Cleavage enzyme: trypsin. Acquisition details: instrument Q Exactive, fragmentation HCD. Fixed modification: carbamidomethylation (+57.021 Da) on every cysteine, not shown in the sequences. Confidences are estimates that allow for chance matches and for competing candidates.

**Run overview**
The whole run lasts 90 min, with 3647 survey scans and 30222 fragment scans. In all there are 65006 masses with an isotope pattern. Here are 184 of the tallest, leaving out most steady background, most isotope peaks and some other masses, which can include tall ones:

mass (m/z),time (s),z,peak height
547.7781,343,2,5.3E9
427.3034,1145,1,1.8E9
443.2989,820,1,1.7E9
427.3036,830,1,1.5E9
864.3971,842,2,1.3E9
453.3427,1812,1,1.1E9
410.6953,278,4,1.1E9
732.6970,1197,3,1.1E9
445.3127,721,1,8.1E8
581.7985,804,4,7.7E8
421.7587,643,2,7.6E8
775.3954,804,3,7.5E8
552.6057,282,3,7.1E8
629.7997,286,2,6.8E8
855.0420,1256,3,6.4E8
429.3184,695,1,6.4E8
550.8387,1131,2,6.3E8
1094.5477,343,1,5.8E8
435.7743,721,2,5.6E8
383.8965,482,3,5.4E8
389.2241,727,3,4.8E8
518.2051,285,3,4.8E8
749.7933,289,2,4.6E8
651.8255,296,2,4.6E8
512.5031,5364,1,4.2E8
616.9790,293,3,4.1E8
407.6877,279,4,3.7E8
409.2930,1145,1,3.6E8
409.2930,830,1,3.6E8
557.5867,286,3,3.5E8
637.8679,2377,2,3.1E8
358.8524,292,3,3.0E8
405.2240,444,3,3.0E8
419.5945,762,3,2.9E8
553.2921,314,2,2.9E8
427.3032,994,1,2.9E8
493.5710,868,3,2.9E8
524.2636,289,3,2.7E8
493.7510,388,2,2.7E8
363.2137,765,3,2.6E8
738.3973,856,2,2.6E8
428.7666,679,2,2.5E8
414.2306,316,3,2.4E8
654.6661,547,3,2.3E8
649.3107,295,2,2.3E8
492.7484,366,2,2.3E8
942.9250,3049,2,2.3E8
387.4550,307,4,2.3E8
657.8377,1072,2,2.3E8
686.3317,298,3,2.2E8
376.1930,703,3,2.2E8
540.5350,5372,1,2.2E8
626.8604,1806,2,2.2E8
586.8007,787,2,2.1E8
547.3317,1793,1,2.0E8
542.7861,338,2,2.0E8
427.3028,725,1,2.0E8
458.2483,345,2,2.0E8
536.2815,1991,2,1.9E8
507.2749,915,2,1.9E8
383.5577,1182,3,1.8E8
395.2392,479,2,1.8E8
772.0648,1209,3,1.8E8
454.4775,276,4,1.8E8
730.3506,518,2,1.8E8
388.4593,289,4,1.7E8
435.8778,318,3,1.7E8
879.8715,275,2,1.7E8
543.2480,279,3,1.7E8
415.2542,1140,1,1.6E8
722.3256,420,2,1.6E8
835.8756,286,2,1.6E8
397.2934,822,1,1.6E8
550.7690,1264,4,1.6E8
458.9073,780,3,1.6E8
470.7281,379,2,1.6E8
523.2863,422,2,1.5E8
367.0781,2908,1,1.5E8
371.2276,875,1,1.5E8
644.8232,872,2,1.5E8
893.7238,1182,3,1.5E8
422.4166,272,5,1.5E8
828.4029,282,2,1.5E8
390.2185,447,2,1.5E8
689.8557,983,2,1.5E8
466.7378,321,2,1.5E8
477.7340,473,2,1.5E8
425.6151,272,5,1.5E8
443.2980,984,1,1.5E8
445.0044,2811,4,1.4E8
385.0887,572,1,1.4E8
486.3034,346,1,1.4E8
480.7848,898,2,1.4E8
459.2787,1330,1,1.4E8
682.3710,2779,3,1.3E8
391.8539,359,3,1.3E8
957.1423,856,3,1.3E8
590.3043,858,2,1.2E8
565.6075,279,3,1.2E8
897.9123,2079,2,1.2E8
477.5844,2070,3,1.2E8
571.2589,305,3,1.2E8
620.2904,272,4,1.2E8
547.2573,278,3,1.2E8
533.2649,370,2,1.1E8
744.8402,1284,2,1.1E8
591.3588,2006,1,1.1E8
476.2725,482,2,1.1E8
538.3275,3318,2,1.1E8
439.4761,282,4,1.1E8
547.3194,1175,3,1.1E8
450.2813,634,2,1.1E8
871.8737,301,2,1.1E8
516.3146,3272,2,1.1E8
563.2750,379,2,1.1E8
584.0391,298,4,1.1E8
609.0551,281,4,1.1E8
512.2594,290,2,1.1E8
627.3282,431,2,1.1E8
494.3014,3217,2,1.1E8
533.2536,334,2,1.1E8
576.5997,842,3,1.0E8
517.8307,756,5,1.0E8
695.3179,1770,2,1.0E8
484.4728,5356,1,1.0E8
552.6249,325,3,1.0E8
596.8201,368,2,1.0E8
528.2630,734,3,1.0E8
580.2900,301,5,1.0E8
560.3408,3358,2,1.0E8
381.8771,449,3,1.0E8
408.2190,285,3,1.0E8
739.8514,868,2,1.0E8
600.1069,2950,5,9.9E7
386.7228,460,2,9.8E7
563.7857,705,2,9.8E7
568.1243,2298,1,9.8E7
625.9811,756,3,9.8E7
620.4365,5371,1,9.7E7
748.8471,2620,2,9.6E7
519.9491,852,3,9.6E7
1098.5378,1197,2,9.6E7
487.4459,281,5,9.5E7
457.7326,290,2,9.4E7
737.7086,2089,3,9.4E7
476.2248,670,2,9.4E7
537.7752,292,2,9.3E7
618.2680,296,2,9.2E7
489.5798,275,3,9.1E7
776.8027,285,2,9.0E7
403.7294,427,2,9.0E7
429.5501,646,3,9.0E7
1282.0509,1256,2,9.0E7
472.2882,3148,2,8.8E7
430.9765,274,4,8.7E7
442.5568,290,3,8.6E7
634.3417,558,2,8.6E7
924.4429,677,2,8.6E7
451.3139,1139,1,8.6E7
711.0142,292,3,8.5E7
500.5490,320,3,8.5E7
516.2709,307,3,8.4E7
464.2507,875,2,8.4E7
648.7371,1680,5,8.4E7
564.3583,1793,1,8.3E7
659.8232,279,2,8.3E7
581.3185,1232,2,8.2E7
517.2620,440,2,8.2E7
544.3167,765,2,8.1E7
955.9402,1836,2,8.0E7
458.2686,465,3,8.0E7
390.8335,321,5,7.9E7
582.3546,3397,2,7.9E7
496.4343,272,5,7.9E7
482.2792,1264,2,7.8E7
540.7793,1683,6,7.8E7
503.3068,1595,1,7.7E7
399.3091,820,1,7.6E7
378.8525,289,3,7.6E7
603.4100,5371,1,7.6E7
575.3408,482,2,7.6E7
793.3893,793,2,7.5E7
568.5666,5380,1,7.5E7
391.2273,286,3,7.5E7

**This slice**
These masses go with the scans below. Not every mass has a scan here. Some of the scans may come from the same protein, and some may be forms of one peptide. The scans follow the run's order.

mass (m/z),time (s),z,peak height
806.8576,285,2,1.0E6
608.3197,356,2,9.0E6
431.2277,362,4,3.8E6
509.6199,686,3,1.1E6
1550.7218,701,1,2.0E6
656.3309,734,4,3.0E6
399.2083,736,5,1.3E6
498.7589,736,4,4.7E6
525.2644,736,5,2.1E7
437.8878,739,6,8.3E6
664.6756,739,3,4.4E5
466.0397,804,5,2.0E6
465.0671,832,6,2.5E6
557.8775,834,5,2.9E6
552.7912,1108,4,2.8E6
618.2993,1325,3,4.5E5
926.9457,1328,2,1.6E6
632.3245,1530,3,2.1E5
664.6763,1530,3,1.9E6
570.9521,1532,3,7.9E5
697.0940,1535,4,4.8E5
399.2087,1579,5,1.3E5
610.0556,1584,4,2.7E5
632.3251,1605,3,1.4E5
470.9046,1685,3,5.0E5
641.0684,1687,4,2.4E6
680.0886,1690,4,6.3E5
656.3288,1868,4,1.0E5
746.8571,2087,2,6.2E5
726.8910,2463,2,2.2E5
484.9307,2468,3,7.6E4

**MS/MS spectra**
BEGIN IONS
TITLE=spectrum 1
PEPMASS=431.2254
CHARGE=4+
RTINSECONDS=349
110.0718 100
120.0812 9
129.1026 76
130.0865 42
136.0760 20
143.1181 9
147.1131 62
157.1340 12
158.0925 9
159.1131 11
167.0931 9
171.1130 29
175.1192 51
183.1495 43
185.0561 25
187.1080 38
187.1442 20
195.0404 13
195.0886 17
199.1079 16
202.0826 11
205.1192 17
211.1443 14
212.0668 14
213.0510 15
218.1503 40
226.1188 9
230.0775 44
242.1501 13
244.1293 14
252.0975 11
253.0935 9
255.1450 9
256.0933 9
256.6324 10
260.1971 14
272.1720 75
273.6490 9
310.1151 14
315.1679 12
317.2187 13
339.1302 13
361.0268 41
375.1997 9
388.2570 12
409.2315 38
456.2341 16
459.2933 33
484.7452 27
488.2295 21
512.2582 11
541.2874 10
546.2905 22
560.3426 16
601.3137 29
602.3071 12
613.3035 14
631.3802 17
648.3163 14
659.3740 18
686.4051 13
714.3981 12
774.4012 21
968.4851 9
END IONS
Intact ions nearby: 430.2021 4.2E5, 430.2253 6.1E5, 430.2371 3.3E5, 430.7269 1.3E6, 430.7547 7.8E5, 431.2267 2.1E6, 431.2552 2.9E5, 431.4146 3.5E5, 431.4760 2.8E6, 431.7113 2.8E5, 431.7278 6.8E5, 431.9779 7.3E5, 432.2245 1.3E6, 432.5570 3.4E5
Sequences that fit:
1) TPIANGSLGHDIHHPR (0.99)
Explained peaks: imm H 110.07, y1-NH3 158.09, a2 171.11, y1 175.12, b2 199.11, y3²⁺ 205.12, y2-NH3 255.15, y2 272.17, y4²⁺ 273.65, GHD internal 310.12, GSLG internal 315.17, y3 409.23, y7²⁺ 456.23, y8²⁺ 484.75, y9²⁺ 541.29, y4 546.29, y5 659.37, y6 774.40, y8 968.49

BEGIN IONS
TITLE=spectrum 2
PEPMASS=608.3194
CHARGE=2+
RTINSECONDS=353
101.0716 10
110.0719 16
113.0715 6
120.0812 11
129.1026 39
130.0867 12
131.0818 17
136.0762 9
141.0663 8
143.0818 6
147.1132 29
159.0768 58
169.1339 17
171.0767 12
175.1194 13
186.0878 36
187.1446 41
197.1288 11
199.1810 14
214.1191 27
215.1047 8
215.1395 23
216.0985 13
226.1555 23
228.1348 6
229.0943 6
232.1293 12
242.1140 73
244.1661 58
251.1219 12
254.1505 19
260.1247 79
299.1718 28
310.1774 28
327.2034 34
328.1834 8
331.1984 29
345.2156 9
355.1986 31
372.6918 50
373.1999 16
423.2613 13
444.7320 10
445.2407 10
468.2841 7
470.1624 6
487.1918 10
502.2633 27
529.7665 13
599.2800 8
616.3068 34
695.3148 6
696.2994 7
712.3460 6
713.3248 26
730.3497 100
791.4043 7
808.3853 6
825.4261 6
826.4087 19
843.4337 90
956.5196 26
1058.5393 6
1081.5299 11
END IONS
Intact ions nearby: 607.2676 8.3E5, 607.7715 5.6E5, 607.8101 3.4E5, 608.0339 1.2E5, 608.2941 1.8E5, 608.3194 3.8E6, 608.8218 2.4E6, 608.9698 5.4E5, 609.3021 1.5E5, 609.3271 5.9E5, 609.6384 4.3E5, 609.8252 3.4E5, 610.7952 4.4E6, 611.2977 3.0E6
Sequences that fit:
1) TGTLLNNGNSPK (0.99)
Explained peaks: y1-H2O 129.10, y1-NH3 130.09, a2 131.08, b2-H2O 141.07, y1 147.11, b2 159.08, TL-CO internal 187.14, TL-H2O internal 197.13, TL internal 215.14, y2-H2O 226.16, LN internal 228.13, NN internal 229.09, a3 232.13, b3-H2O 242.11, y2 244.17, b3 260.12, y3 331.20, b4-H2O 355.20, y4 445.24, b5-H2O 468.28, y5 502.26, y6-NH3 599.28, y6 616.31, y7-H2O 712.35, y7-NH3 713.32, y7 730.35, y8-H2O 825.43, y8-NH3 826.41, y8 843.43, y9 956.52

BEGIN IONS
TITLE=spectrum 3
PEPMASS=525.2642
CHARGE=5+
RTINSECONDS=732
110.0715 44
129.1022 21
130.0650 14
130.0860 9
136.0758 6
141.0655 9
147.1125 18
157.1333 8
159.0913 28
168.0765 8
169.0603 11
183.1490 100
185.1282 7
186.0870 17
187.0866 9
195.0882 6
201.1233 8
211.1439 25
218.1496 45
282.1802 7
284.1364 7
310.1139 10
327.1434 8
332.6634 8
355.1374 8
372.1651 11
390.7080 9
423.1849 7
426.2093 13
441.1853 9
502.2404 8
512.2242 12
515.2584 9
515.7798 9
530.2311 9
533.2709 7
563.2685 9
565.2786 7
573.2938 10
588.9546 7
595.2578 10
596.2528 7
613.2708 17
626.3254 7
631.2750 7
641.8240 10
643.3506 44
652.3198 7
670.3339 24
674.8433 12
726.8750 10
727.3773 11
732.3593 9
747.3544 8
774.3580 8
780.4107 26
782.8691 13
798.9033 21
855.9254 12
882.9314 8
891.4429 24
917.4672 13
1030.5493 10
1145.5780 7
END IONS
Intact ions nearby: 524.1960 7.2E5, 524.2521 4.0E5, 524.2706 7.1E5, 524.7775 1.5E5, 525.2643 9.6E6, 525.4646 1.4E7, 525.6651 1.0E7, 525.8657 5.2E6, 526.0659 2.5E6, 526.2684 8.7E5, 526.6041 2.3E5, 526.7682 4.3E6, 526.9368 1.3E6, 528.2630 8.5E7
Sequences that fit:
1) QGWSATPIANGSLGHDIHHPRGDAK (0.99)
Explained peaks: imm H 110.07, y1-H2O 129.10, y1-NH3 130.09, y1 147.11, IA-CO internal 157.13, imm W 159.09, b2-H2O 168.08, b2-NH3 169.06, PI-CO internal 183.15, IA internal 185.13, b2 186.09, y4-NH3²⁺ 187.09, GH internal 195.09, y2-NH3 201.12, PI internal 211.14, y2 218.15, PIA internal 282.18, GHD internal 310.11, b3-NH3 355.14, b3 372.17, y7²⁺ 390.71, PRGD internal 426.21, b4-H2O 441.19, a5 502.24, b5-H2O 512.22, y9²⁺ 515.78, b5 530.23, y10²⁺ 573.29, b6-H2O 613.27, y6-NH3 626.33, y11²⁺ 641.82, y6 643.35, y12²⁺ 670.33, y13²⁺ 726.88, y13²⁺ M+1 727.38, y7 780.41, y15²⁺ 798.90, y16²⁺ 855.93, y17-NH3²⁺ 882.93, y17²⁺ 891.44, y8 917.47, y9 1030.55, y10 1145.58

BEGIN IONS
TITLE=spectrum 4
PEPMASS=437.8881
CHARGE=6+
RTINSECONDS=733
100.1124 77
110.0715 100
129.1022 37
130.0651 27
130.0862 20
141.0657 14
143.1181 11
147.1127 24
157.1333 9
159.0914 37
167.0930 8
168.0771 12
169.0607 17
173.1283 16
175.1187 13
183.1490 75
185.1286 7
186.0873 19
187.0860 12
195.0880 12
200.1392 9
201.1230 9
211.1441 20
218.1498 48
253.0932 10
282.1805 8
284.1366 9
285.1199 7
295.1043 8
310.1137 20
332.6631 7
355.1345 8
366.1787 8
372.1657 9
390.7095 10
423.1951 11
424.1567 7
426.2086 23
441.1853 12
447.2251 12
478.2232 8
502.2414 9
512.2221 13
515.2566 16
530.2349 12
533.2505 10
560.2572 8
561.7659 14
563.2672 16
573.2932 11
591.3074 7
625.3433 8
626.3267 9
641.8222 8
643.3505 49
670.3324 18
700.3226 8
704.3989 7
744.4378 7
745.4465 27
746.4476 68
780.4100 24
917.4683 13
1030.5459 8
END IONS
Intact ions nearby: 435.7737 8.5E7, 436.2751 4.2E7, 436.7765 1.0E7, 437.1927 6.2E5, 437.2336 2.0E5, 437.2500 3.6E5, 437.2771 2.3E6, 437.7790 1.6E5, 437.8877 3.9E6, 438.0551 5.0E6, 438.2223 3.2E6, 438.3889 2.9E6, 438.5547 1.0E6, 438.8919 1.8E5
The same neutral mass as scan 3, in a different charge state and at about the same time. Shared peaks include scan 3's y6, y7, y7²⁺, y8, y9, y10²⁺, y11²⁺ and y12²⁺.
Sequences that fit:
1) QGWSATPIANGSLGHDIHHPRGDAK (0.99)
Explained peaks: imm H 110.07, y1-H2O 129.10, y1-NH3 130.09, y1 147.11, IA-CO internal 157.13, imm W 159.09, y3²⁺ 167.09, b2-H2O 168.08, b2-NH3 169.06, PI-CO internal 183.15, IA internal 185.13, b2 186.09, GH internal 195.09, y2-H2O 200.14, y2-NH3 201.12, PI internal 211.14, y2 218.15, HD internal 253.09, PIA internal 282.18, GHD internal 310.11, HDI internal 366.18, b3 372.17, y7²⁺ 390.71, LGHD internal 423.20, PRGD internal 426.21, b4-H2O 441.19, y12³⁺ 447.23, a5 502.24, b5-H2O 512.22, b5 530.23, y10²⁺ 573.29, y6-H2O 625.34, y6-NH3 626.33, y11²⁺ 641.82, y6 643.35, y12²⁺ 670.33, y7 780.41, y8 917.47, y9 1030.55

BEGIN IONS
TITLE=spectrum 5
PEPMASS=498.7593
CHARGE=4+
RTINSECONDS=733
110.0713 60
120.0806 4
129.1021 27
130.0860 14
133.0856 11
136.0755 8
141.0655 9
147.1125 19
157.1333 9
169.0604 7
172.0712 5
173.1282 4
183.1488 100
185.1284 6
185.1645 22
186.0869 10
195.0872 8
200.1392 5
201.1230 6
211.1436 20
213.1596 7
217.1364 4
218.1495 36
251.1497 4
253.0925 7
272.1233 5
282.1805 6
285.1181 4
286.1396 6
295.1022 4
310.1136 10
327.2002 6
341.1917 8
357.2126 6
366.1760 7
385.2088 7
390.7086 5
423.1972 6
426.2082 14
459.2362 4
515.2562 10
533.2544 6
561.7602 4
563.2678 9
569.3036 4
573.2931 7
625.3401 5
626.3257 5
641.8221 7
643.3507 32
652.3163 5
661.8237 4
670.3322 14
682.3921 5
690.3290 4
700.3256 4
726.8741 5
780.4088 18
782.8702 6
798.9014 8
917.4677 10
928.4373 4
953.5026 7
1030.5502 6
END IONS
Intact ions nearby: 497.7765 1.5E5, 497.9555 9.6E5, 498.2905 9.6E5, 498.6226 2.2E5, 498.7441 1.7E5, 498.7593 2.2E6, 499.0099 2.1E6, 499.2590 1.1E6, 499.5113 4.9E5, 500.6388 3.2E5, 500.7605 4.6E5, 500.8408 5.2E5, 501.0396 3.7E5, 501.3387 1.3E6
Against scan 3, the neutral mass is about 630.28 Da lighter. The two peak together, so the shorter may have broken off the longer in the ion source. Shared peaks include scan 3's y7²⁺, y8, y9, y10²⁺, y11²⁺, y12²⁺, y13²⁺ and y15²⁺.
Sequences that fit:
1) PIANGSLGHDIHHPRGDAK (0.99)
Explained peaks: imm H 110.07, y1-H2O 129.10, y1-NH3 130.09, y1 147.11, IA-CO internal 157.13, NG internal 172.07, a2 183.15, IA internal 185.13, AN internal 186.09, GH internal 195.09, y2-H2O 200.14, y2-NH3 201.12, b2 211.14, y2 218.15, IH internal 251.15, HD internal 253.09, b3 282.18, GHD internal 310.11, HDI internal 366.18, y7²⁺ 390.71, LGHD internal 423.20, PRGD internal 426.21, y8²⁺ 459.24, y10²⁺ 573.29, y6-H2O 625.34, y6-NH3 626.33, y11²⁺ 641.82, y6 643.35, y12-NH3²⁺ 661.82, y12²⁺ 670.33, y13²⁺ 726.87, y7 780.41, y15²⁺ 798.90, y8 917.47, y9 1030.55

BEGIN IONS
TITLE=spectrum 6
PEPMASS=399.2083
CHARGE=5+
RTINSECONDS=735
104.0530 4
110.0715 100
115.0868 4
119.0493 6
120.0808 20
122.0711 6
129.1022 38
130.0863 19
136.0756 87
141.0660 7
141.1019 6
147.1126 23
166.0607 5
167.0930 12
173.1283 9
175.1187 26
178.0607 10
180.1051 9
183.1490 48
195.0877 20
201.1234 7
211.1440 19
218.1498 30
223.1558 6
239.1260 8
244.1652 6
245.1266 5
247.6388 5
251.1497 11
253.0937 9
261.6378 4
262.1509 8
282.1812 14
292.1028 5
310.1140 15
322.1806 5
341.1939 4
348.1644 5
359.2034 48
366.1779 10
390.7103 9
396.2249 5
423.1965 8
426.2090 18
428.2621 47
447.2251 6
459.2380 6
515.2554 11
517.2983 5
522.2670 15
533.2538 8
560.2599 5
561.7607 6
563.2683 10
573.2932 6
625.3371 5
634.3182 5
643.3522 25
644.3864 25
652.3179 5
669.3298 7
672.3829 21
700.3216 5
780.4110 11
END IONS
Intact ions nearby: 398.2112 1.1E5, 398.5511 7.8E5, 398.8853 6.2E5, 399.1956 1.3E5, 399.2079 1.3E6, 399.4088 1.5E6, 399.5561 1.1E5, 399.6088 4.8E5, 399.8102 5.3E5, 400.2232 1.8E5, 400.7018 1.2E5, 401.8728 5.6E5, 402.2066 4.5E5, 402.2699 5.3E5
The same neutral mass as scan 5, in a different charge state and at about the same time. Recurring here: scan 5's b3, y1, y2, y6, y7, y7²⁺, y8²⁺ and y10²⁺.
Sequences that fit:
1) PIANGSLGHDIHHPRGDAK (0.99)
Explained peaks: imm H 110.07, y1-H2O 129.10, y1-NH3 130.09, y1 147.11, y3²⁺ 167.09, a2 183.15, y2-NH3 201.12, b2 211.14, y2 218.15, b3 282.18, GHD internal 310.11, y6²⁺ 322.18, HDI internal 366.18, y7²⁺ 390.71, b4 396.22, LGHD internal 423.20, PRGD internal 426.21, y12³⁺ 447.23, y8²⁺ 459.24, b6-H2O 522.27, y10²⁺ 573.29, y6-H2O 625.34, y6 643.35, y7 780.41

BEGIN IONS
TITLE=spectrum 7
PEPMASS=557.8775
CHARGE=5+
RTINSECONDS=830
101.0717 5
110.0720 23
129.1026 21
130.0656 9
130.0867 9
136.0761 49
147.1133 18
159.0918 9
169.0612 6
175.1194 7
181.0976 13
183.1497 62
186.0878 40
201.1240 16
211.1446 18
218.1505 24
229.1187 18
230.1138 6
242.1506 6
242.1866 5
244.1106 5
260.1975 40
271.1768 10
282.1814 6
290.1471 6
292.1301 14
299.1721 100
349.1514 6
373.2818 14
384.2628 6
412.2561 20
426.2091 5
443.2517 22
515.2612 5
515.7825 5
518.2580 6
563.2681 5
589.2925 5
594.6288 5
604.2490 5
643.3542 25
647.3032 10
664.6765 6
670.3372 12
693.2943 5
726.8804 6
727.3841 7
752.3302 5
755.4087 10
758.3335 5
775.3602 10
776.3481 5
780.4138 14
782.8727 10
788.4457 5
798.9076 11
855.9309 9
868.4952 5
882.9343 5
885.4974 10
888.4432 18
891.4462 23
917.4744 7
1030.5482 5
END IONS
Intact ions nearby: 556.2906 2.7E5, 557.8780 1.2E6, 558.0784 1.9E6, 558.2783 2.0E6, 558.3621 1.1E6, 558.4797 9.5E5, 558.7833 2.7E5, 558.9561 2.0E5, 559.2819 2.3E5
Relative to scan 4, the neutral mass is about 163.07 Da heavier. Recurring here: scan 4's y1, y2, y6, y7, y8, y9 and y12²⁺. Shifted by that mass: that scan's b2 to 349.15 (b3 here).
Sequences that fit:
1) YQGWSATPIANGSLGHDIHHPRGDAK (0.99)
Explained peaks: imm Q 101.07, imm H 110.07, y1-H2O 129.10, y1-NH3 130.09, imm Y 136.08, y1 147.11, imm W 159.09, y2-NH3 201.12, y2 218.15, PIA internal 282.18, b2 292.13, IAN internal 299.17, b3 349.15, PRGD internal 426.21, y9²⁺ 515.78, y17³⁺ 594.63, b5-H2O 604.25, y6 643.35, y19³⁺ 664.68, y12²⁺ 670.34, y13²⁺ 726.88, y13²⁺ M+1 727.38, y7 780.41, y15²⁺ 798.91, y16²⁺ 855.93, y17-NH3²⁺ 882.93, y17²⁺ 891.45, y8 917.47, y9 1030.55

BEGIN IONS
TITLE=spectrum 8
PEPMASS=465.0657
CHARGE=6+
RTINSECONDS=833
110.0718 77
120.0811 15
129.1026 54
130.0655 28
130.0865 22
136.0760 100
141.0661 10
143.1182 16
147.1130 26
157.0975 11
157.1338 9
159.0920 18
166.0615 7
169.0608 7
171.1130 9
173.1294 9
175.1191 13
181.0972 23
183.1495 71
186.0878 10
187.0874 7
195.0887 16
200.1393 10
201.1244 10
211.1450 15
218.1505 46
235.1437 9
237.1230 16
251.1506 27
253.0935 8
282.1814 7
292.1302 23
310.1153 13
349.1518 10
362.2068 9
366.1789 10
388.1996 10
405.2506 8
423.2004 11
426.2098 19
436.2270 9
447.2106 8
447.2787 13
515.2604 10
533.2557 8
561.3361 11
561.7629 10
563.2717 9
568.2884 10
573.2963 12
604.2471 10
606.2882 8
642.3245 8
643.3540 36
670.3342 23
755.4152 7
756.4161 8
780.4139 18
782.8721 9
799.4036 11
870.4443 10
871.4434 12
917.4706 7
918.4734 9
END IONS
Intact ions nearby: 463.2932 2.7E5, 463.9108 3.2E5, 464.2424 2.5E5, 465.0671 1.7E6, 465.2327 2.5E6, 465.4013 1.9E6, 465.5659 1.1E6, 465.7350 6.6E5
Same neutral mass as scan 7, in a different charge state and at about the same time. The peaks in common include scan 7's b2, b3, y1, y2, y6, y7, y8 and y12²⁺.
Sequences that fit:
1) YQGWSATPIANGSLGHDIHHPRGDAK (0.90)
Explained peaks: imm H 110.07, y1-H2O 129.10, y1-NH3 130.09, imm Y 136.08, LG-CO internal 143.12, y1 147.11, imm W 159.09, LG internal 171.11, PI-CO internal 183.15, QG internal 186.09, y4-NH3²⁺ 187.09, GH internal 195.09, y2-H2O 200.14, y2-NH3 201.12, PI internal 211.15, y2 218.15, IH internal 251.15, HD internal 253.09, PIA internal 282.18, b2 292.13, GHD internal 310.12, b3 349.15, HDI internal 366.18, LGHD internal 423.20, PRGD internal 426.21, y10²⁺ 573.30, b5-H2O 604.25, y6 643.35, y12²⁺ 670.33, y7 780.41, y8 917.47, y8 M+1 918.47

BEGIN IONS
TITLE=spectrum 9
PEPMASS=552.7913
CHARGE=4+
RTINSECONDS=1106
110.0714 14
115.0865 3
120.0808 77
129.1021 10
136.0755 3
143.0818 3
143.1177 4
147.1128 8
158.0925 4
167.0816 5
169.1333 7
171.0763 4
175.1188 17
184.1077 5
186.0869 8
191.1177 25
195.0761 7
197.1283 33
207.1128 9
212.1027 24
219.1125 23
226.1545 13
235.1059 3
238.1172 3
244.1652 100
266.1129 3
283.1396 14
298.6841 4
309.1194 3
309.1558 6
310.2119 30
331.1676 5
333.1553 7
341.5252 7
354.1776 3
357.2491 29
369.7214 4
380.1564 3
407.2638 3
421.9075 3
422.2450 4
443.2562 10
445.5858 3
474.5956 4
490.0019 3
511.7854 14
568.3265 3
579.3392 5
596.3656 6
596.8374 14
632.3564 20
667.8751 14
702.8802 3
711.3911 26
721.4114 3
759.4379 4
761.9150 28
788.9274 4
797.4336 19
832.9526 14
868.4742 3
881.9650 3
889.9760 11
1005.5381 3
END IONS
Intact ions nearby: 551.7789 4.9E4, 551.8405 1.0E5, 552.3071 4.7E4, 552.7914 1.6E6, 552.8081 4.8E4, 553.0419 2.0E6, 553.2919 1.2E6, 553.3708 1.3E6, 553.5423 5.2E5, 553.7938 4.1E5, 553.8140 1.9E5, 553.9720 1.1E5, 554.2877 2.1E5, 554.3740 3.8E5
Sequences that fit:
1) FANPNAATSAAGIHFAAPPARR (0.99)
Explained peaks: imm H 110.07, AA-CO internal 115.09, imm F 120.08, AA internal 143.08, y1-NH3 158.09, y1 175.12, NP-CO internal 184.11, AN internal 186.09, a2 191.12, NP internal 212.10, b2 219.11, ANP internal 283.14, y5²⁺ 298.68, b3 333.16, y9³⁺ 341.53, PNAA internal 354.18, y7²⁺ 369.72, y12³⁺ 421.91, y12³⁺ M+1 422.25, y8²⁺ 443.26, y13³⁺ 445.59, y14³⁺ 474.60, y9²⁺ 511.79, y10²⁺ 568.33, y5-NH3 579.34, y5 596.37, y11²⁺ 596.84, y12²⁺ 632.36, y13²⁺ 667.88, y14-NH3²⁺ 702.88, y14²⁺ 711.39, y7-NH3 721.41, y15²⁺ 761.92, y16-NH3²⁺ 788.93, y16²⁺ 797.43, y17²⁺ 832.95, y8-NH3 868.47, y18²⁺ 889.98, y9-NH3 1005.54

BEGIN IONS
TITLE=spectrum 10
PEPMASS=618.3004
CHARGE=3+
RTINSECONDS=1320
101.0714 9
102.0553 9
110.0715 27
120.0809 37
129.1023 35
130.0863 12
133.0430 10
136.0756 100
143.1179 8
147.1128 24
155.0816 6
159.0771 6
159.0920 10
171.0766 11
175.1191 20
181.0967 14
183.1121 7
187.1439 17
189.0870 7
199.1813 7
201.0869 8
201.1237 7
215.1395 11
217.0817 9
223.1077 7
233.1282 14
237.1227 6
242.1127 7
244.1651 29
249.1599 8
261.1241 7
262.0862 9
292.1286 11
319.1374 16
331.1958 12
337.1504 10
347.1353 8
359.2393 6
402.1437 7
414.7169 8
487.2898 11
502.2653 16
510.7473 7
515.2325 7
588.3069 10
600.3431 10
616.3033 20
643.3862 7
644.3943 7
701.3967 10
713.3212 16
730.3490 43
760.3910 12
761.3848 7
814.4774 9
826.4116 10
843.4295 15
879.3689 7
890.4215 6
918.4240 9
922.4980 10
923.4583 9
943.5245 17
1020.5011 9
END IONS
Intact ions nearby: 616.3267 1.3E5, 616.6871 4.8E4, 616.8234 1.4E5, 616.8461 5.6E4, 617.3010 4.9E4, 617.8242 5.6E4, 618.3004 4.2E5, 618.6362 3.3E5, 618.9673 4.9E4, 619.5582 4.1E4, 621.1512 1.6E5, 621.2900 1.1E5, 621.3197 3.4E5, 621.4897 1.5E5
Against scan 2, the neutral mass is about 637.26 Da heavier. Shared peaks include that scan's y1, y2, y3, y5, y6, y7 and y8.
Sequences that fit:
1) GGSYICTGTLLNNGNSPK (0.90)
Explained peaks: y1-H2O 129.10, y1-NH3 130.09, imm C(cam) 133.04, imm Y 136.08, y1 147.11, y2 244.17, y3 331.20, b4-H2O 347.14, y5 502.27, y6 616.30, y7-NH3 713.32, y7 730.35, y15²⁺ 826.41, y8 843.43, b9-H2O 879.37

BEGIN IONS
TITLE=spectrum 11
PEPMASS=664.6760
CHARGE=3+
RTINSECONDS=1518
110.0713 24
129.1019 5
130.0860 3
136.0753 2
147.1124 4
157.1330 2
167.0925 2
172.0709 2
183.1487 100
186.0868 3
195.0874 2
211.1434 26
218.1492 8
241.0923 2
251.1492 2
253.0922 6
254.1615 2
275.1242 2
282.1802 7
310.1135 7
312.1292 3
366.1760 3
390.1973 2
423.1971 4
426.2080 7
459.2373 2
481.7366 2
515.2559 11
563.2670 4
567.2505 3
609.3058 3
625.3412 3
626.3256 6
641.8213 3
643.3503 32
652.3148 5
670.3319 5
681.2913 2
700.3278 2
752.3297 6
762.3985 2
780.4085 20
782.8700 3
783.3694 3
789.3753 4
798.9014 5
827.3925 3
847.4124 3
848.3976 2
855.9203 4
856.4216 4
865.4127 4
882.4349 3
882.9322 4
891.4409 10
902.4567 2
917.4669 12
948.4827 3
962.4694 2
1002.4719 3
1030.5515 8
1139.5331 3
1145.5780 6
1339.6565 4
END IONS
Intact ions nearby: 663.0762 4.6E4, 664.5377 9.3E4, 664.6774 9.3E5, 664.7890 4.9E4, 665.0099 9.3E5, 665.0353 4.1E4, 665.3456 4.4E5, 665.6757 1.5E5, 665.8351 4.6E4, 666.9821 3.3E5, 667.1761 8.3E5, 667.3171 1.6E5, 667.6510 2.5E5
The same neutral mass as scan 6, at another charge, but 13 min later. Recurring here: that scan's b2, b3, y1, y2, y3²⁺, y6, y7 and y8²⁺.
Sequences that fit:
1) PIANGSLGHDIHHPRGDAK (0.99)
Explained peaks: imm H 110.07, y1-H2O 129.10, y1-NH3 130.09, y1 147.11, y3²⁺ 167.09, NG internal 172.07, a2 183.15, AN internal 186.09, GH internal 195.09, b2 211.14, y2 218.15, IH internal 251.15, HD internal 253.09, PR internal 254.16, HH internal 275.12, b3 282.18, GHD internal 310.11, HDI internal 366.18, y4 390.20, LGHD internal 423.20, PRGD internal 426.21, y8²⁺ 459.24, b10²⁺ 481.74, y6-H2O 625.34, y6-NH3 626.33, y11²⁺ 641.82, y6 643.35, y12²⁺ 670.33, y7-H2O 762.40, y7 780.41, y15²⁺ 798.90, y16-NH3²⁺ 847.41, y16²⁺ 855.92, y16²⁺ M+1 856.42, y17-H2O²⁺ 882.43, y17-NH3²⁺ 882.93, y17²⁺ 891.44, y8 917.47, b10 962.47, y9 1030.55, y10 1145.58, y12 1339.66

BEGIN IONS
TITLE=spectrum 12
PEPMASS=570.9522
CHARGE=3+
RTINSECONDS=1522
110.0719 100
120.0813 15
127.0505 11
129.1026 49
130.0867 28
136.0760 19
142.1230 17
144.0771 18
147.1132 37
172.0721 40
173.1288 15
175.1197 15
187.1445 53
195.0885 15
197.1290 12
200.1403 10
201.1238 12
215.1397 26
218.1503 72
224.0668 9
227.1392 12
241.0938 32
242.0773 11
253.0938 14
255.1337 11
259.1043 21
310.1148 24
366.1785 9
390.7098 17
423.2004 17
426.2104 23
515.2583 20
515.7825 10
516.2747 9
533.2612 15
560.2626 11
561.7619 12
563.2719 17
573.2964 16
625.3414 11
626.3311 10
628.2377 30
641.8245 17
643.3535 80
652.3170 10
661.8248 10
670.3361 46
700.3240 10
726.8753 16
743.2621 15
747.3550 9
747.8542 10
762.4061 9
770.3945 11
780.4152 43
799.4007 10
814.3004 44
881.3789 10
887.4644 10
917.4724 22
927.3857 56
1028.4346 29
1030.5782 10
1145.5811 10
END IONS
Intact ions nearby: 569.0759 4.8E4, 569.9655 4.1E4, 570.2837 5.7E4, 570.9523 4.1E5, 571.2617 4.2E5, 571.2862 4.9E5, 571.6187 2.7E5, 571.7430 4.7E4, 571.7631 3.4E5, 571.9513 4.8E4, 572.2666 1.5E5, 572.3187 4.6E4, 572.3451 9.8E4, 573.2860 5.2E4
Relative to scan 6, this peptide measures about 281.17 Da lighter. Recurring here: scan 6's y1, y2, y6, y7, y7²⁺ and y10²⁺.
Sequences that fit:
1) NGSLGHDIHHPRGDAK (0.99)
Explained peaks: imm H 110.07, y1-H2O 129.10, y1-NH3 130.09, a2 144.08, y1 147.11, b2 172.07, GH internal 195.09, y2-H2O 200.14, y2-NH3 201.12, y2 218.15, b3-H2O 241.09, b3-NH3 242.08, HD internal 253.09, b3 259.10, GHD internal 310.11, HDI internal 366.18, y7²⁺ 390.71, LGHD internal 423.20, PRGD internal 426.21, y9²⁺ 515.78, y10²⁺ 573.30, y6-H2O 625.34, y6-NH3 626.33, y11²⁺ 641.82, y6 643.35, y12-NH3²⁺ 661.82, y12²⁺ 670.34, y13²⁺ 726.88, b14²⁺ 747.36, b14²⁺ M+1 747.85, y7-H2O 762.41, y14²⁺ 770.39, y7 780.42, y8 917.47, y10 1145.58

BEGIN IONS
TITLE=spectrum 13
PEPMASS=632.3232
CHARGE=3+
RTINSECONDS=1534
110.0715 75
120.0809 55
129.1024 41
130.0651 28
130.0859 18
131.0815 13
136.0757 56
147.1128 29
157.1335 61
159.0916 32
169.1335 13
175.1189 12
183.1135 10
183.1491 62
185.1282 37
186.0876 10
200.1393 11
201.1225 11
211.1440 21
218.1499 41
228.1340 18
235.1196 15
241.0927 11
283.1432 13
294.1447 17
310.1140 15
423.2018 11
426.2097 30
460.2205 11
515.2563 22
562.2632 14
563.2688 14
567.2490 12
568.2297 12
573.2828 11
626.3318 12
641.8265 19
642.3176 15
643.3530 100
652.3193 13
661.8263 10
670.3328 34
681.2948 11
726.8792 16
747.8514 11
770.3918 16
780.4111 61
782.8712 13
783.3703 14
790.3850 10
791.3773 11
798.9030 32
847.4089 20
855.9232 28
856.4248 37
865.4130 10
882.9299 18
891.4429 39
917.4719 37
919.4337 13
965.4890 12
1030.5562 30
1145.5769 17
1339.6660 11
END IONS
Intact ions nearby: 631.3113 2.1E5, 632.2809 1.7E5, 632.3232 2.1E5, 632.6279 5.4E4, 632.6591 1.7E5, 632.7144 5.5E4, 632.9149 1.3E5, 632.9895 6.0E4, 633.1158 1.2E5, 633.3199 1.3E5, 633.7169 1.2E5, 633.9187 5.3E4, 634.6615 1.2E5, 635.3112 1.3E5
Relative to scan 6, this peptide measures about 97.06 Da lighter. The peaks in common include that scan's y1, y2, y6 and y7. Shifted by that mass: scan 6's b3 to 185.13 (b2 here).
Sequences that fit:
1) IANGSLGHDIHHPRGDAK (0.99)
Explained peaks: imm H 110.07, y1-H2O 129.10, y1-NH3 130.09, y1 147.11, a2 157.13, b2 185.13, AN internal 186.09, y2-H2O 200.14, y2-NH3 201.12, y2 218.15, HP internal 235.12, GHD internal 310.11, LGHD internal 423.20, PRGD internal 426.21, y11²⁺ 641.83, y6 643.35, y12-NH3²⁺ 661.83, y12²⁺ 670.33, y13²⁺ 726.88, y14²⁺ 770.39, y7 780.41, y15-NH3²⁺ 790.39, y15²⁺ 798.90, b9-H2O 847.41, y16²⁺ 855.92, y16²⁺ M+1 856.42, b9 865.41, y17-NH3²⁺ 882.93, y17²⁺ 891.44, y8 917.47, y9 1030.56, y10 1145.58, y12 1339.67

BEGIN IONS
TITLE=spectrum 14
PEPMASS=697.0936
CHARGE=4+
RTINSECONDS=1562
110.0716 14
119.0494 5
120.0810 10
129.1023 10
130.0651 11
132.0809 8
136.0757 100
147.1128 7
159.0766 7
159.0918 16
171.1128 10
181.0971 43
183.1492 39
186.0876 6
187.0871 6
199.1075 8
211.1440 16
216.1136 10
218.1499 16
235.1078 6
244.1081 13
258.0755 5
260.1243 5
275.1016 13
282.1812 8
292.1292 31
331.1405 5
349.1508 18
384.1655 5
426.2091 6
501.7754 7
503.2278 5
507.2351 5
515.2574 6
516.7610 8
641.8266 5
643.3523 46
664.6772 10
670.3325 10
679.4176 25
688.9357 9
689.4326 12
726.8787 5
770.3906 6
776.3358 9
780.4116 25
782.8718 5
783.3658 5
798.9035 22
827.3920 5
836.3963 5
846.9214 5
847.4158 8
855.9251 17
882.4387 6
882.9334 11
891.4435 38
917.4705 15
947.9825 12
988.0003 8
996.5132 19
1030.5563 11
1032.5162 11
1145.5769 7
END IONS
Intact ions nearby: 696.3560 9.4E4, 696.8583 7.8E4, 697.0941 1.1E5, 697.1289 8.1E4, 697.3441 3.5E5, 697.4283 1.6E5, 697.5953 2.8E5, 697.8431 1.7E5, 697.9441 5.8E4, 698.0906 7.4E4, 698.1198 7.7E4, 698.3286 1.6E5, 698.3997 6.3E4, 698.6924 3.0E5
The same neutral mass as scan 8, at another charge, but 12 min later. The peaks in common include scan 8's b2, b3, y1, y2, y6, y7, y8 and y12²⁺.
Sequences that fit:
1) YQGWSATPIANGSLGHDIHHPRGDAK (0.99)
Explained peaks: imm H 110.07, y1-H2O 129.10, imm Y 136.08, y1 147.11, SA internal 159.08, imm W 159.09, LG internal 171.11, TP-H2O internal 181.10, PI-CO internal 183.15, QG internal 186.09, y4-NH3²⁺ 187.09, TP internal 199.11, PI internal 211.14, GW-CO internal 216.11, y2 218.15, GW internal 244.11, SAT internal 260.12, b2-NH3 275.10, PIA internal 282.18, b2 292.13, b3-H2O 331.14, b3 349.15, PRGD internal 426.21, y11²⁺ 641.83, y6 643.35, y19³⁺ 664.68, y12²⁺ 670.33, y13²⁺ 726.88, y14²⁺ 770.39, b7-H2O 776.34, y7 780.41, y15²⁺ 798.90, y16-H2O²⁺ 846.92, y16-NH3²⁺ 847.42, y16²⁺ 855.93, y17-H2O²⁺ 882.44, y17-NH3²⁺ 882.93, y17²⁺ 891.44, y8 917.47, y18²⁺ 947.98, y19-NH3²⁺ 988.00, y19²⁺ 996.51, y9 1030.56, y10 1145.58

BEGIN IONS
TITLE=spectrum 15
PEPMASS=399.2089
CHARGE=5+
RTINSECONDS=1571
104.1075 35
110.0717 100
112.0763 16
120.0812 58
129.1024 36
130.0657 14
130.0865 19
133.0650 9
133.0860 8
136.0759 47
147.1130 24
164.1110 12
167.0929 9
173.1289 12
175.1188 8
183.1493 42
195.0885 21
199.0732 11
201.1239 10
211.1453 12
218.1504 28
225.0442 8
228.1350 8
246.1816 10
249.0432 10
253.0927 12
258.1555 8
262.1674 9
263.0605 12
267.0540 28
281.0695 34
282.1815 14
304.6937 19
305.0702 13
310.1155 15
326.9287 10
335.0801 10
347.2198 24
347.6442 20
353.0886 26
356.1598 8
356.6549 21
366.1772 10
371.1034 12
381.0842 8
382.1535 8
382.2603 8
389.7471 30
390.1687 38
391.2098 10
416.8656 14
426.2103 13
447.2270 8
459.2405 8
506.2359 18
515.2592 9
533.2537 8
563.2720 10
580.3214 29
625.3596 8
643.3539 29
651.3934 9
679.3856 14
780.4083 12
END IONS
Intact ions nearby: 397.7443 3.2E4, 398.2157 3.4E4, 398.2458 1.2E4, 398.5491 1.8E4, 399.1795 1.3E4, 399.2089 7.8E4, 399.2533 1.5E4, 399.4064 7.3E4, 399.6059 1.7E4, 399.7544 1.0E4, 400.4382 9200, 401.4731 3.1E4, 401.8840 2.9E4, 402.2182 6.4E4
Same neutral mass as scan 5, at another charge, but 14 min later. Recurring here: scan 5's b2, b3, y1, y2, y6, y7 and y8²⁺.
Sequences that fit:
1) PIANGSLGHDIHHPRGDAK (0.99)
Explained peaks: imm H 110.07, y1-H2O 129.10, y1-NH3 130.09, y1 147.11, y3²⁺ 167.09, a2 183.15, y2-NH3 201.12, b2 211.15, y2 218.15, b3 282.18, GHD internal 310.12, HDI internal 366.18, PRGD internal 426.21, y12³⁺ 447.23, y8²⁺ 459.24, y6 643.35, y7 780.41

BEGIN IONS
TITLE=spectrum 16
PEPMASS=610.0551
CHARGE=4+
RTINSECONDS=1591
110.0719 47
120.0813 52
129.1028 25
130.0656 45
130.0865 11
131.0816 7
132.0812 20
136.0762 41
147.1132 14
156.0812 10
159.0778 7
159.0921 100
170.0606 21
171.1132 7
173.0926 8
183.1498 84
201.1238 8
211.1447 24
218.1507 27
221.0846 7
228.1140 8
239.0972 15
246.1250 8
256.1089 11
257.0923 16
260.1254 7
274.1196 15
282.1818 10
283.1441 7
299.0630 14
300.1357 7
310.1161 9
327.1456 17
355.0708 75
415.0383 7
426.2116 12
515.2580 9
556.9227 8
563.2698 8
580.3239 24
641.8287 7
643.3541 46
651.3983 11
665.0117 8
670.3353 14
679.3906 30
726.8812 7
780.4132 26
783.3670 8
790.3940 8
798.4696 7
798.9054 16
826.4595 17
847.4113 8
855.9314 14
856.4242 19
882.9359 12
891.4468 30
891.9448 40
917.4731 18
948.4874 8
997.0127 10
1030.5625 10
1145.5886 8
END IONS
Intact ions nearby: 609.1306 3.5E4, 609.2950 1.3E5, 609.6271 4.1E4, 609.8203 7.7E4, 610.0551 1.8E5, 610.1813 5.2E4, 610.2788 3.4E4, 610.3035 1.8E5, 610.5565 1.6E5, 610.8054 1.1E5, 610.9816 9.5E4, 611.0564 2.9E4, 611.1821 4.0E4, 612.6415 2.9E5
Against scan 3, the neutral mass is about 185.09 Da lighter. Recurring here: scan 3's y9, y10, y11²⁺, y12²⁺, y13²⁺, y15²⁺, y16²⁺ and y17²⁺.
Sequences that fit:
1) WSATPIANGSLGHDIHHPRGDAK (0.90)
Explained peaks: imm H 110.07, y1-H2O 129.10, y1-NH3 130.09, y1 147.11, imm W 159.09, y2-NH3 201.12, y2 218.15, a2 246.13, b2-H2O 256.11, SAT internal 260.13, b2 274.12, PIA internal 282.18, GHD internal 310.12, b3-H2O 327.15, PRGD internal 426.21, y11²⁺ 641.83, y6 643.35, y12²⁺ 670.34, y13²⁺ 726.88, y7 780.41, y15-NH3²⁺ 790.39, y15²⁺ 798.91, y16-NH3²⁺ 847.41, y16²⁺ 855.93, y17-NH3²⁺ 882.94, y17²⁺ 891.45, y17²⁺ M+1 891.94, y8 917.47, y9 1030.56, y10 1145.59

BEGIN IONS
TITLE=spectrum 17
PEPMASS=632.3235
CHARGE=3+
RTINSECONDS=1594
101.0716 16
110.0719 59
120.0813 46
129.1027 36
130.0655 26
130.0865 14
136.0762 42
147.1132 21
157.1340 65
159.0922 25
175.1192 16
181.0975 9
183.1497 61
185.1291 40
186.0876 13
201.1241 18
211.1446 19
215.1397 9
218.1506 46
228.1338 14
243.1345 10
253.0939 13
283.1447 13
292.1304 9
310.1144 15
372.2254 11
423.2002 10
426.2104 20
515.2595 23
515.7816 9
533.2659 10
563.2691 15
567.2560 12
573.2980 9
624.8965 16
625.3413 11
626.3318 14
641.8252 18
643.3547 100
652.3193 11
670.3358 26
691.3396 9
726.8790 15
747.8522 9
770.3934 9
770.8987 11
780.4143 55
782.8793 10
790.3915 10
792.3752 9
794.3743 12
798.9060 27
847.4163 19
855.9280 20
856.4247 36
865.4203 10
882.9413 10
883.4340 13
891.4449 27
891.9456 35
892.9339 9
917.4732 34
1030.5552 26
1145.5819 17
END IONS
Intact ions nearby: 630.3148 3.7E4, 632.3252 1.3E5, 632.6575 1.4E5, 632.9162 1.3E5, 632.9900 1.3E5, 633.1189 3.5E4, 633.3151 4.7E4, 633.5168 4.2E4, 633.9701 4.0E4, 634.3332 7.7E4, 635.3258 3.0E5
The same precursor as scan 13. Shared peaks include scan 13's y10, y11²⁺, y12²⁺, y13²⁺, y14²⁺, y15²⁺, y16²⁺ and y17²⁺.
Sequences that fit:
1) IANGSLGHDIHHPRGDAK (0.99)
Explained peaks: imm H 110.07, y1-H2O 129.10, y1-NH3 130.09, y1 147.11, a2 157.13, b2 185.13, AN internal 186.09, y2-NH3 201.12, y2 218.15, HD internal 253.09, GHD internal 310.11, LGHD internal 423.20, PRGD internal 426.21, y9²⁺ 515.78, y10²⁺ 573.30, y6-H2O 625.34, y11²⁺ 641.83, y6 643.35, y12²⁺ 670.34, y13²⁺ 726.88, y14²⁺ 770.39, y14²⁺ M+1 770.90, y7 780.41, y15-NH3²⁺ 790.39, y15²⁺ 798.91, b9-H2O 847.42, y16²⁺ 855.93, y16²⁺ M+1 856.42, b9 865.42, y17²⁺ 891.44, y17²⁺ M+1 891.95, y8 917.47, y9 1030.56, y10 1145.58

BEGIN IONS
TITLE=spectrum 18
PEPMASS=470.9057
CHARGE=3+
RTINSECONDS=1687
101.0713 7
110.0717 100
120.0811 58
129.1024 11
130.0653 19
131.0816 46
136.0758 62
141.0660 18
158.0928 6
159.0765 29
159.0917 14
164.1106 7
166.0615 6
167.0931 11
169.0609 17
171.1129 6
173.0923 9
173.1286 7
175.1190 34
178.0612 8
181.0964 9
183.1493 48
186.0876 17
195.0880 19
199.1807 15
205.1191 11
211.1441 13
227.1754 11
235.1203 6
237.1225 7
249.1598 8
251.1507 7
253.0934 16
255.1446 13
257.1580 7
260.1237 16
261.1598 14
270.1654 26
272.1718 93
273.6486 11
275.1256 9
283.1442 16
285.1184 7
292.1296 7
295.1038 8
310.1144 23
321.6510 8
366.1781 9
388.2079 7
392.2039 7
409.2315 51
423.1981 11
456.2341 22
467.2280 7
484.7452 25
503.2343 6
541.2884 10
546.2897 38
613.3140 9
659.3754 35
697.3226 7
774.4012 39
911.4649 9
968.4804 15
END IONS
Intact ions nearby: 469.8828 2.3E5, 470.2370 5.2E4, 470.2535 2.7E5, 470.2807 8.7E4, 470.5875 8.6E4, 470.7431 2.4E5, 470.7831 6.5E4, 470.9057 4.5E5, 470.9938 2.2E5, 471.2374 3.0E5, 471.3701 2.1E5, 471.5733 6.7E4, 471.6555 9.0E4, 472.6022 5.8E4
Compared with scan 1, the neutral mass is about 311.18 Da lighter. Recurring here: that scan's y4, y4²⁺, y5, y6, y7²⁺, y8, y8²⁺ and y9²⁺.
Sequences that fit:
1) ANGSLGHDIHHPR (0.99)
Explained peaks: imm H 110.07, a2 158.09, GH-CO internal 167.09, b2-NH3 169.06, LG internal 171.11, y1 175.12, b2 186.09, GH internal 195.09, y3²⁺ 205.12, HP internal 235.12, IH internal 251.15, HD internal 253.09, y2-NH3 255.14, y2 272.17, y4²⁺ 273.65, HH internal 275.13, GHD internal 310.11, HDI internal 366.18, IHH internal 388.21, y3-NH3 392.20, y3 409.23, LGHD internal 423.20, y7²⁺ 456.23, y8²⁺ 484.75, HDIH internal 503.23, y9²⁺ 541.29, y4 546.29, y11²⁺ 613.31, y5 659.38, y6 774.40, y7 911.46, y8 968.48

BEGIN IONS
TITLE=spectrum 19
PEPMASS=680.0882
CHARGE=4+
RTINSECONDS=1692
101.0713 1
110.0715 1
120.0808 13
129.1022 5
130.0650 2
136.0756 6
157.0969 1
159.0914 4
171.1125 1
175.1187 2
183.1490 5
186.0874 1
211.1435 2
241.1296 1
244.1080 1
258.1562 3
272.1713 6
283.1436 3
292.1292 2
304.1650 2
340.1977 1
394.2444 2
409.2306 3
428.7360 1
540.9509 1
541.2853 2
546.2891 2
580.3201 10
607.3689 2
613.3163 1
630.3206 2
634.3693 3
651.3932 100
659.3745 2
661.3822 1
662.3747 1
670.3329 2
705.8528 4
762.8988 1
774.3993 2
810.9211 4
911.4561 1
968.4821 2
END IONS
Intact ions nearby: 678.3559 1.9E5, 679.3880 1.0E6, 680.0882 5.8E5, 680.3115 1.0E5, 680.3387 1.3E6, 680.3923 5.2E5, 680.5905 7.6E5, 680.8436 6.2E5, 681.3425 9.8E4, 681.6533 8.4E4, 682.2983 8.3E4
Against scan 1, the neutral mass is about 995.45 Da heavier. The peaks in common include that scan's y1, y2, y3, y4, y5, y6, y8 and y9²⁺.
Sequences that fit:
1) GVFYQGWSATPIANGSLGHDIHHPR (0.99)
Explained peaks: imm Q 101.07, imm H 110.07, imm F 120.08, a2 129.10, imm Y 136.08, b2 157.10, imm W 159.09, y1 175.12, y2 272.17, b3 304.17, y3 409.23, y15³⁺ 540.95, y9²⁺ 541.29, y4 546.29, y11²⁺ 613.32, y5 659.37, y12²⁺ 670.33, y13²⁺ 705.85, y6 774.40, y15²⁺ 810.92, y7 911.46, y8 968.48

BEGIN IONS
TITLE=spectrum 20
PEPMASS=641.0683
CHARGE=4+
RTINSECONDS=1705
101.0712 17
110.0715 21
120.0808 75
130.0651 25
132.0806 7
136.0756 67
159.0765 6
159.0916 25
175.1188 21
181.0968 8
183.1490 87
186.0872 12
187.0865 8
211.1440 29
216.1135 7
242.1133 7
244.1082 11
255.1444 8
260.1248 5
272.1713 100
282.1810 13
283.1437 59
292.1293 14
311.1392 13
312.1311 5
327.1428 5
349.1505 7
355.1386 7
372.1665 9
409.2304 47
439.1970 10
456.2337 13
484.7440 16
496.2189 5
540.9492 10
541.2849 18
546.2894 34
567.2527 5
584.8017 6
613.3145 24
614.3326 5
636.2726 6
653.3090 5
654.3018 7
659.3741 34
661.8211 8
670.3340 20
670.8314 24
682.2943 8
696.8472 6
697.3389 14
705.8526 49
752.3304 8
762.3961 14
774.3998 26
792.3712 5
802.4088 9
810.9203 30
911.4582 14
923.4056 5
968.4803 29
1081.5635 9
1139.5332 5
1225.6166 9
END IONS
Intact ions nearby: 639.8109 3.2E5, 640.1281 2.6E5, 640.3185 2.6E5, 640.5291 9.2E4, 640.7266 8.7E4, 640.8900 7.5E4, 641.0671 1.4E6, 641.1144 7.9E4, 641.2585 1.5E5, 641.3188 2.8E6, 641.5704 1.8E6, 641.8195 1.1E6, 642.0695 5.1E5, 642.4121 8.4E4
Relative to scan 19, the neutral mass is about 156.08 Da lighter. Recurring here: scan 19's y7, y8, y9²⁺, y11²⁺, y12²⁺, y13²⁺, y15²⁺ and y15³⁺.
Sequences that fit:
1) FYQGWSATPIANGSLGHDIHHPR (0.99)
Explained peaks: imm Q 101.07, imm H 110.07, imm F 120.08, imm Y 136.08, SA internal 159.08, imm W 159.09, y1 175.12, PI-CO internal 183.15, QG internal 186.09, PI internal 211.14, GW-CO internal 216.11, SAT-H2O internal 242.11, GW internal 244.11, y2-NH3 255.14, SAT internal 260.12, y2 272.17, PIA internal 282.18, a2 283.14, YQ internal 292.13, b2 311.14, YQG internal 349.15, QGW internal 372.17, y3 409.23, b3 439.20, y7²⁺ 456.23, y8²⁺ 484.74, b4 496.22, y15³⁺ 540.95, y9²⁺ 541.28, y4 546.29, y10²⁺ 584.80, y11²⁺ 613.31, a5 654.30, y5 659.37, y12-NH3²⁺ 661.82, y12²⁺ 670.33, y12²⁺ M+1 670.83, b5 682.29, y13-H2O²⁺ 696.85, y13-NH3²⁺ 697.34, y13²⁺ 705.85, y14²⁺ 762.40, y6 774.40, y15-NH3²⁺ 802.41, y15²⁺ 810.92, y7 911.46, b8-H2O 923.41, y8 968.48, y9 1081.56, y11 1225.62

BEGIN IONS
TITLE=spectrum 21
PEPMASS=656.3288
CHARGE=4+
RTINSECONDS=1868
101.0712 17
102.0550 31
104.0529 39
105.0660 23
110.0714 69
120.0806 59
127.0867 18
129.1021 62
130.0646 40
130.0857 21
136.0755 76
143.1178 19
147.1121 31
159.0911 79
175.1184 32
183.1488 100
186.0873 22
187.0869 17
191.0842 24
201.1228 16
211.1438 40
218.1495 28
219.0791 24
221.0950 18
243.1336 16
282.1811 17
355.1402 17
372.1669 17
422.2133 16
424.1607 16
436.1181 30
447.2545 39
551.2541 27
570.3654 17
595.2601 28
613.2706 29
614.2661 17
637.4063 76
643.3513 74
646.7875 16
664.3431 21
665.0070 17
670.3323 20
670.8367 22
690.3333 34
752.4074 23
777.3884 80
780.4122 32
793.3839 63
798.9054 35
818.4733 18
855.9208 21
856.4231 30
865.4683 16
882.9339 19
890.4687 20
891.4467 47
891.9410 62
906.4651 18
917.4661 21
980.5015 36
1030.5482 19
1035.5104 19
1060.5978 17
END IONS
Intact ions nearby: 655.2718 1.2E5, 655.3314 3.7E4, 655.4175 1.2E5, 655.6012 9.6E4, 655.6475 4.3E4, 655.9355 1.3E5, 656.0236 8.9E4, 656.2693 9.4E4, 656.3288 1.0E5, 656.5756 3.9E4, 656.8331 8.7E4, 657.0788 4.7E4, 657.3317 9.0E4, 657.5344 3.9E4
The same neutral mass as scan 4, in a different charge state, but 19 min later. Shared peaks include that scan's b3, y1, y2, y6, y7, y8, y9 and y12²⁺.
Sequences that fit:
1) QGWSATPIANGSLGHDIHHPRGDAK (0.99)
Explained peaks: a1 101.07, imm H 110.07, y1-H2O 129.10, y1-NH3 130.09, y1 147.11, imm W 159.09, b2 186.09, y4-NH3²⁺ 187.09, y2-NH3 201.12, y2 218.15, PIA internal 282.18, b3-NH3 355.14, b3 372.17, b6-H2O 613.27, b6-NH3 614.27, y6 643.35, y12²⁺ 670.33, y12²⁺ M+1 670.84, y7 780.41, y15²⁺ 798.91, y16²⁺ 855.92, y16²⁺ M+1 856.42, y17-NH3²⁺ 882.93, y17²⁺ 891.45, y17²⁺ M+1 891.94, y8 917.47, y9 1030.55

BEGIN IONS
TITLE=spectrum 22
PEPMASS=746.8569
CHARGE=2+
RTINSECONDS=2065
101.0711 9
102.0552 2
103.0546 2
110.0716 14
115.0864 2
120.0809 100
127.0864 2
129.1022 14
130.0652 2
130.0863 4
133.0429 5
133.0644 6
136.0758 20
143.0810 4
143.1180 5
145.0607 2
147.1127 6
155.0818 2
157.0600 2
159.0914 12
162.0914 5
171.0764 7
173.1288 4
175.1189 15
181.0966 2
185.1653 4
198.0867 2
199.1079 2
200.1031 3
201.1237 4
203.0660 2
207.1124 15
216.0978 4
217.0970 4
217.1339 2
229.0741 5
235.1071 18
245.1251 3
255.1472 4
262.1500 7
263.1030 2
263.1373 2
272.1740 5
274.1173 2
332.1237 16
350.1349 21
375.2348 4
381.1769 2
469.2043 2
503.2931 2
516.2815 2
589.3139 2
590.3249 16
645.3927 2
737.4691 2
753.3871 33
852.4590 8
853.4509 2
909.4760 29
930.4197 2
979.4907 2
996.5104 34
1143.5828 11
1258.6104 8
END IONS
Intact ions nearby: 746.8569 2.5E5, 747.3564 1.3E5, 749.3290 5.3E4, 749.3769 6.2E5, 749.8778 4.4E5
Sequences that fit:
1) FSDFSGVYSQISR (0.99)
Explained peaks: imm Q 101.07, imm F 120.08, imm Y 136.08, SG internal 145.06, IS-CO internal 173.13, y1 175.12, SQ-H2O internal 198.09, IS internal 201.12, SD internal 203.07, a2 207.11, SQ internal 216.10, b2-H2O 217.10, b2 235.11, y2-NH3 245.13, y2 262.15, DF internal 263.10, VY internal 263.14, b3-H2O 332.12, b3 350.13, y3 375.23, y4 503.29, y5 590.32, y6 753.39, y7 852.46, y8 909.48, y9-NH3 979.49, y9 996.51, y10 1143.58, y11 1258.61

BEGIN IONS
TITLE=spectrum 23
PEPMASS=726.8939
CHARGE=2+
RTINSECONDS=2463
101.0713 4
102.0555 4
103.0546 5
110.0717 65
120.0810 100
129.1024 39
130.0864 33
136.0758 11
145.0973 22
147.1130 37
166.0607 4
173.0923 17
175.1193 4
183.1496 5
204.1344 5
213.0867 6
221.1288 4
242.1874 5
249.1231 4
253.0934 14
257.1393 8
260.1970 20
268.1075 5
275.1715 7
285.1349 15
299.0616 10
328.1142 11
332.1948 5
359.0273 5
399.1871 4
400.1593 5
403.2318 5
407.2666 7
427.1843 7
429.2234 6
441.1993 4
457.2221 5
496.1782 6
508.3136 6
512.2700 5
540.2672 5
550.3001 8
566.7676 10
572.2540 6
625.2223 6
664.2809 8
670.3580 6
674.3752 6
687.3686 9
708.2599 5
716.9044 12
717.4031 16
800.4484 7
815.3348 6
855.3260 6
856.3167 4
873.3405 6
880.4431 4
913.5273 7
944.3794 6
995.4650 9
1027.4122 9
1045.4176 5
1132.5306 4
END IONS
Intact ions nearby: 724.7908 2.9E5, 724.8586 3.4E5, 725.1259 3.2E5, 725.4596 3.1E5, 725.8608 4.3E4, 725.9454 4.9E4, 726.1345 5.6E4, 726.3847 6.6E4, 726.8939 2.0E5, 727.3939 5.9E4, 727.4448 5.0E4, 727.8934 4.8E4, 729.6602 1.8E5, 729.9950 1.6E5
Sequences that fit:
1) LPDDVLLHFAGAGK (0.99)
Explained peaks: imm H 110.07, imm F 120.08, y1-H2O 129.10, y1-NH3 130.09, y1 147.11, a2 183.15, y2 204.13, PD internal 213.09, HF-CO internal 257.14, y3 275.17, HF internal 285.13, PDD internal 328.11, y4 332.19, y5 403.23, PDDV internal 427.18, b4 441.20, a5 512.27, b5 540.27, y6 550.30, y13²⁺ 670.36, y7 687.37, y8 800.45, y9 913.53

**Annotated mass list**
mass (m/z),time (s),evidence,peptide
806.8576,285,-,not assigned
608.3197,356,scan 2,TGTLLNNGNSPK
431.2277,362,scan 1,TPIANGSLGHDIHHPR
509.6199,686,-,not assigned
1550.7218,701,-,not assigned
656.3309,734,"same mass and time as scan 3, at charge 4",QGWSATPIANGSLGHDIHHPRGDAK
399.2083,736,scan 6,PIANGSLGHDIHHPRGDAK
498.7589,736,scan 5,PIANGSLGHDIHHPRGDAK
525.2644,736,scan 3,QGWSATPIANGSLGHDIHHPRGDAK
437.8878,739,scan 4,QGWSATPIANGSLGHDIHHPRGDAK
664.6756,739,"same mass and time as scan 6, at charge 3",PIANGSLGHDIHHPRGDAK
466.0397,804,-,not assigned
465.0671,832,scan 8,YQGWSATPIANGSLGHDIHHPRGDAK
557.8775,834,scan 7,YQGWSATPIANGSLGHDIHHPRGDAK
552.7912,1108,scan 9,FANPNAATSAAGIHFAAPPARR
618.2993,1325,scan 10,GGSYICTGTLLNNGNSPK
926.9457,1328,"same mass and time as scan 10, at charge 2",GGSYICTGTLLNNGNSPK
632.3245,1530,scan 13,IANGSLGHDIHHPRGDAK
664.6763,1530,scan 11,PIANGSLGHDIHHPRGDAK
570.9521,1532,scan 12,NGSLGHDIHHPRGDAK
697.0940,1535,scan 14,YQGWSATPIANGSLGHDIHHPRGDAK
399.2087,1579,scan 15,PIANGSLGHDIHHPRGDAK
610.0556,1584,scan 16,WSATPIANGSLGHDIHHPRGDAK
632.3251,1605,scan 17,IANGSLGHDIHHPRGDAK
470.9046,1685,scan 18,ANGSLGHDIHHPR
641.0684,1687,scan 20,FYQGWSATPIANGSLGHDIHHPR
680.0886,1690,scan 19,GVFYQGWSATPIANGSLGHDIHHPR
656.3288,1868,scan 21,QGWSATPIANGSLGHDIHHPRGDAK
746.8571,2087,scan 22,FSDFSGVYSQISR
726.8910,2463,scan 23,LPDDVLLHFAGAGK
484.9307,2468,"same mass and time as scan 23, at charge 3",LPDDVLLHFAGAGK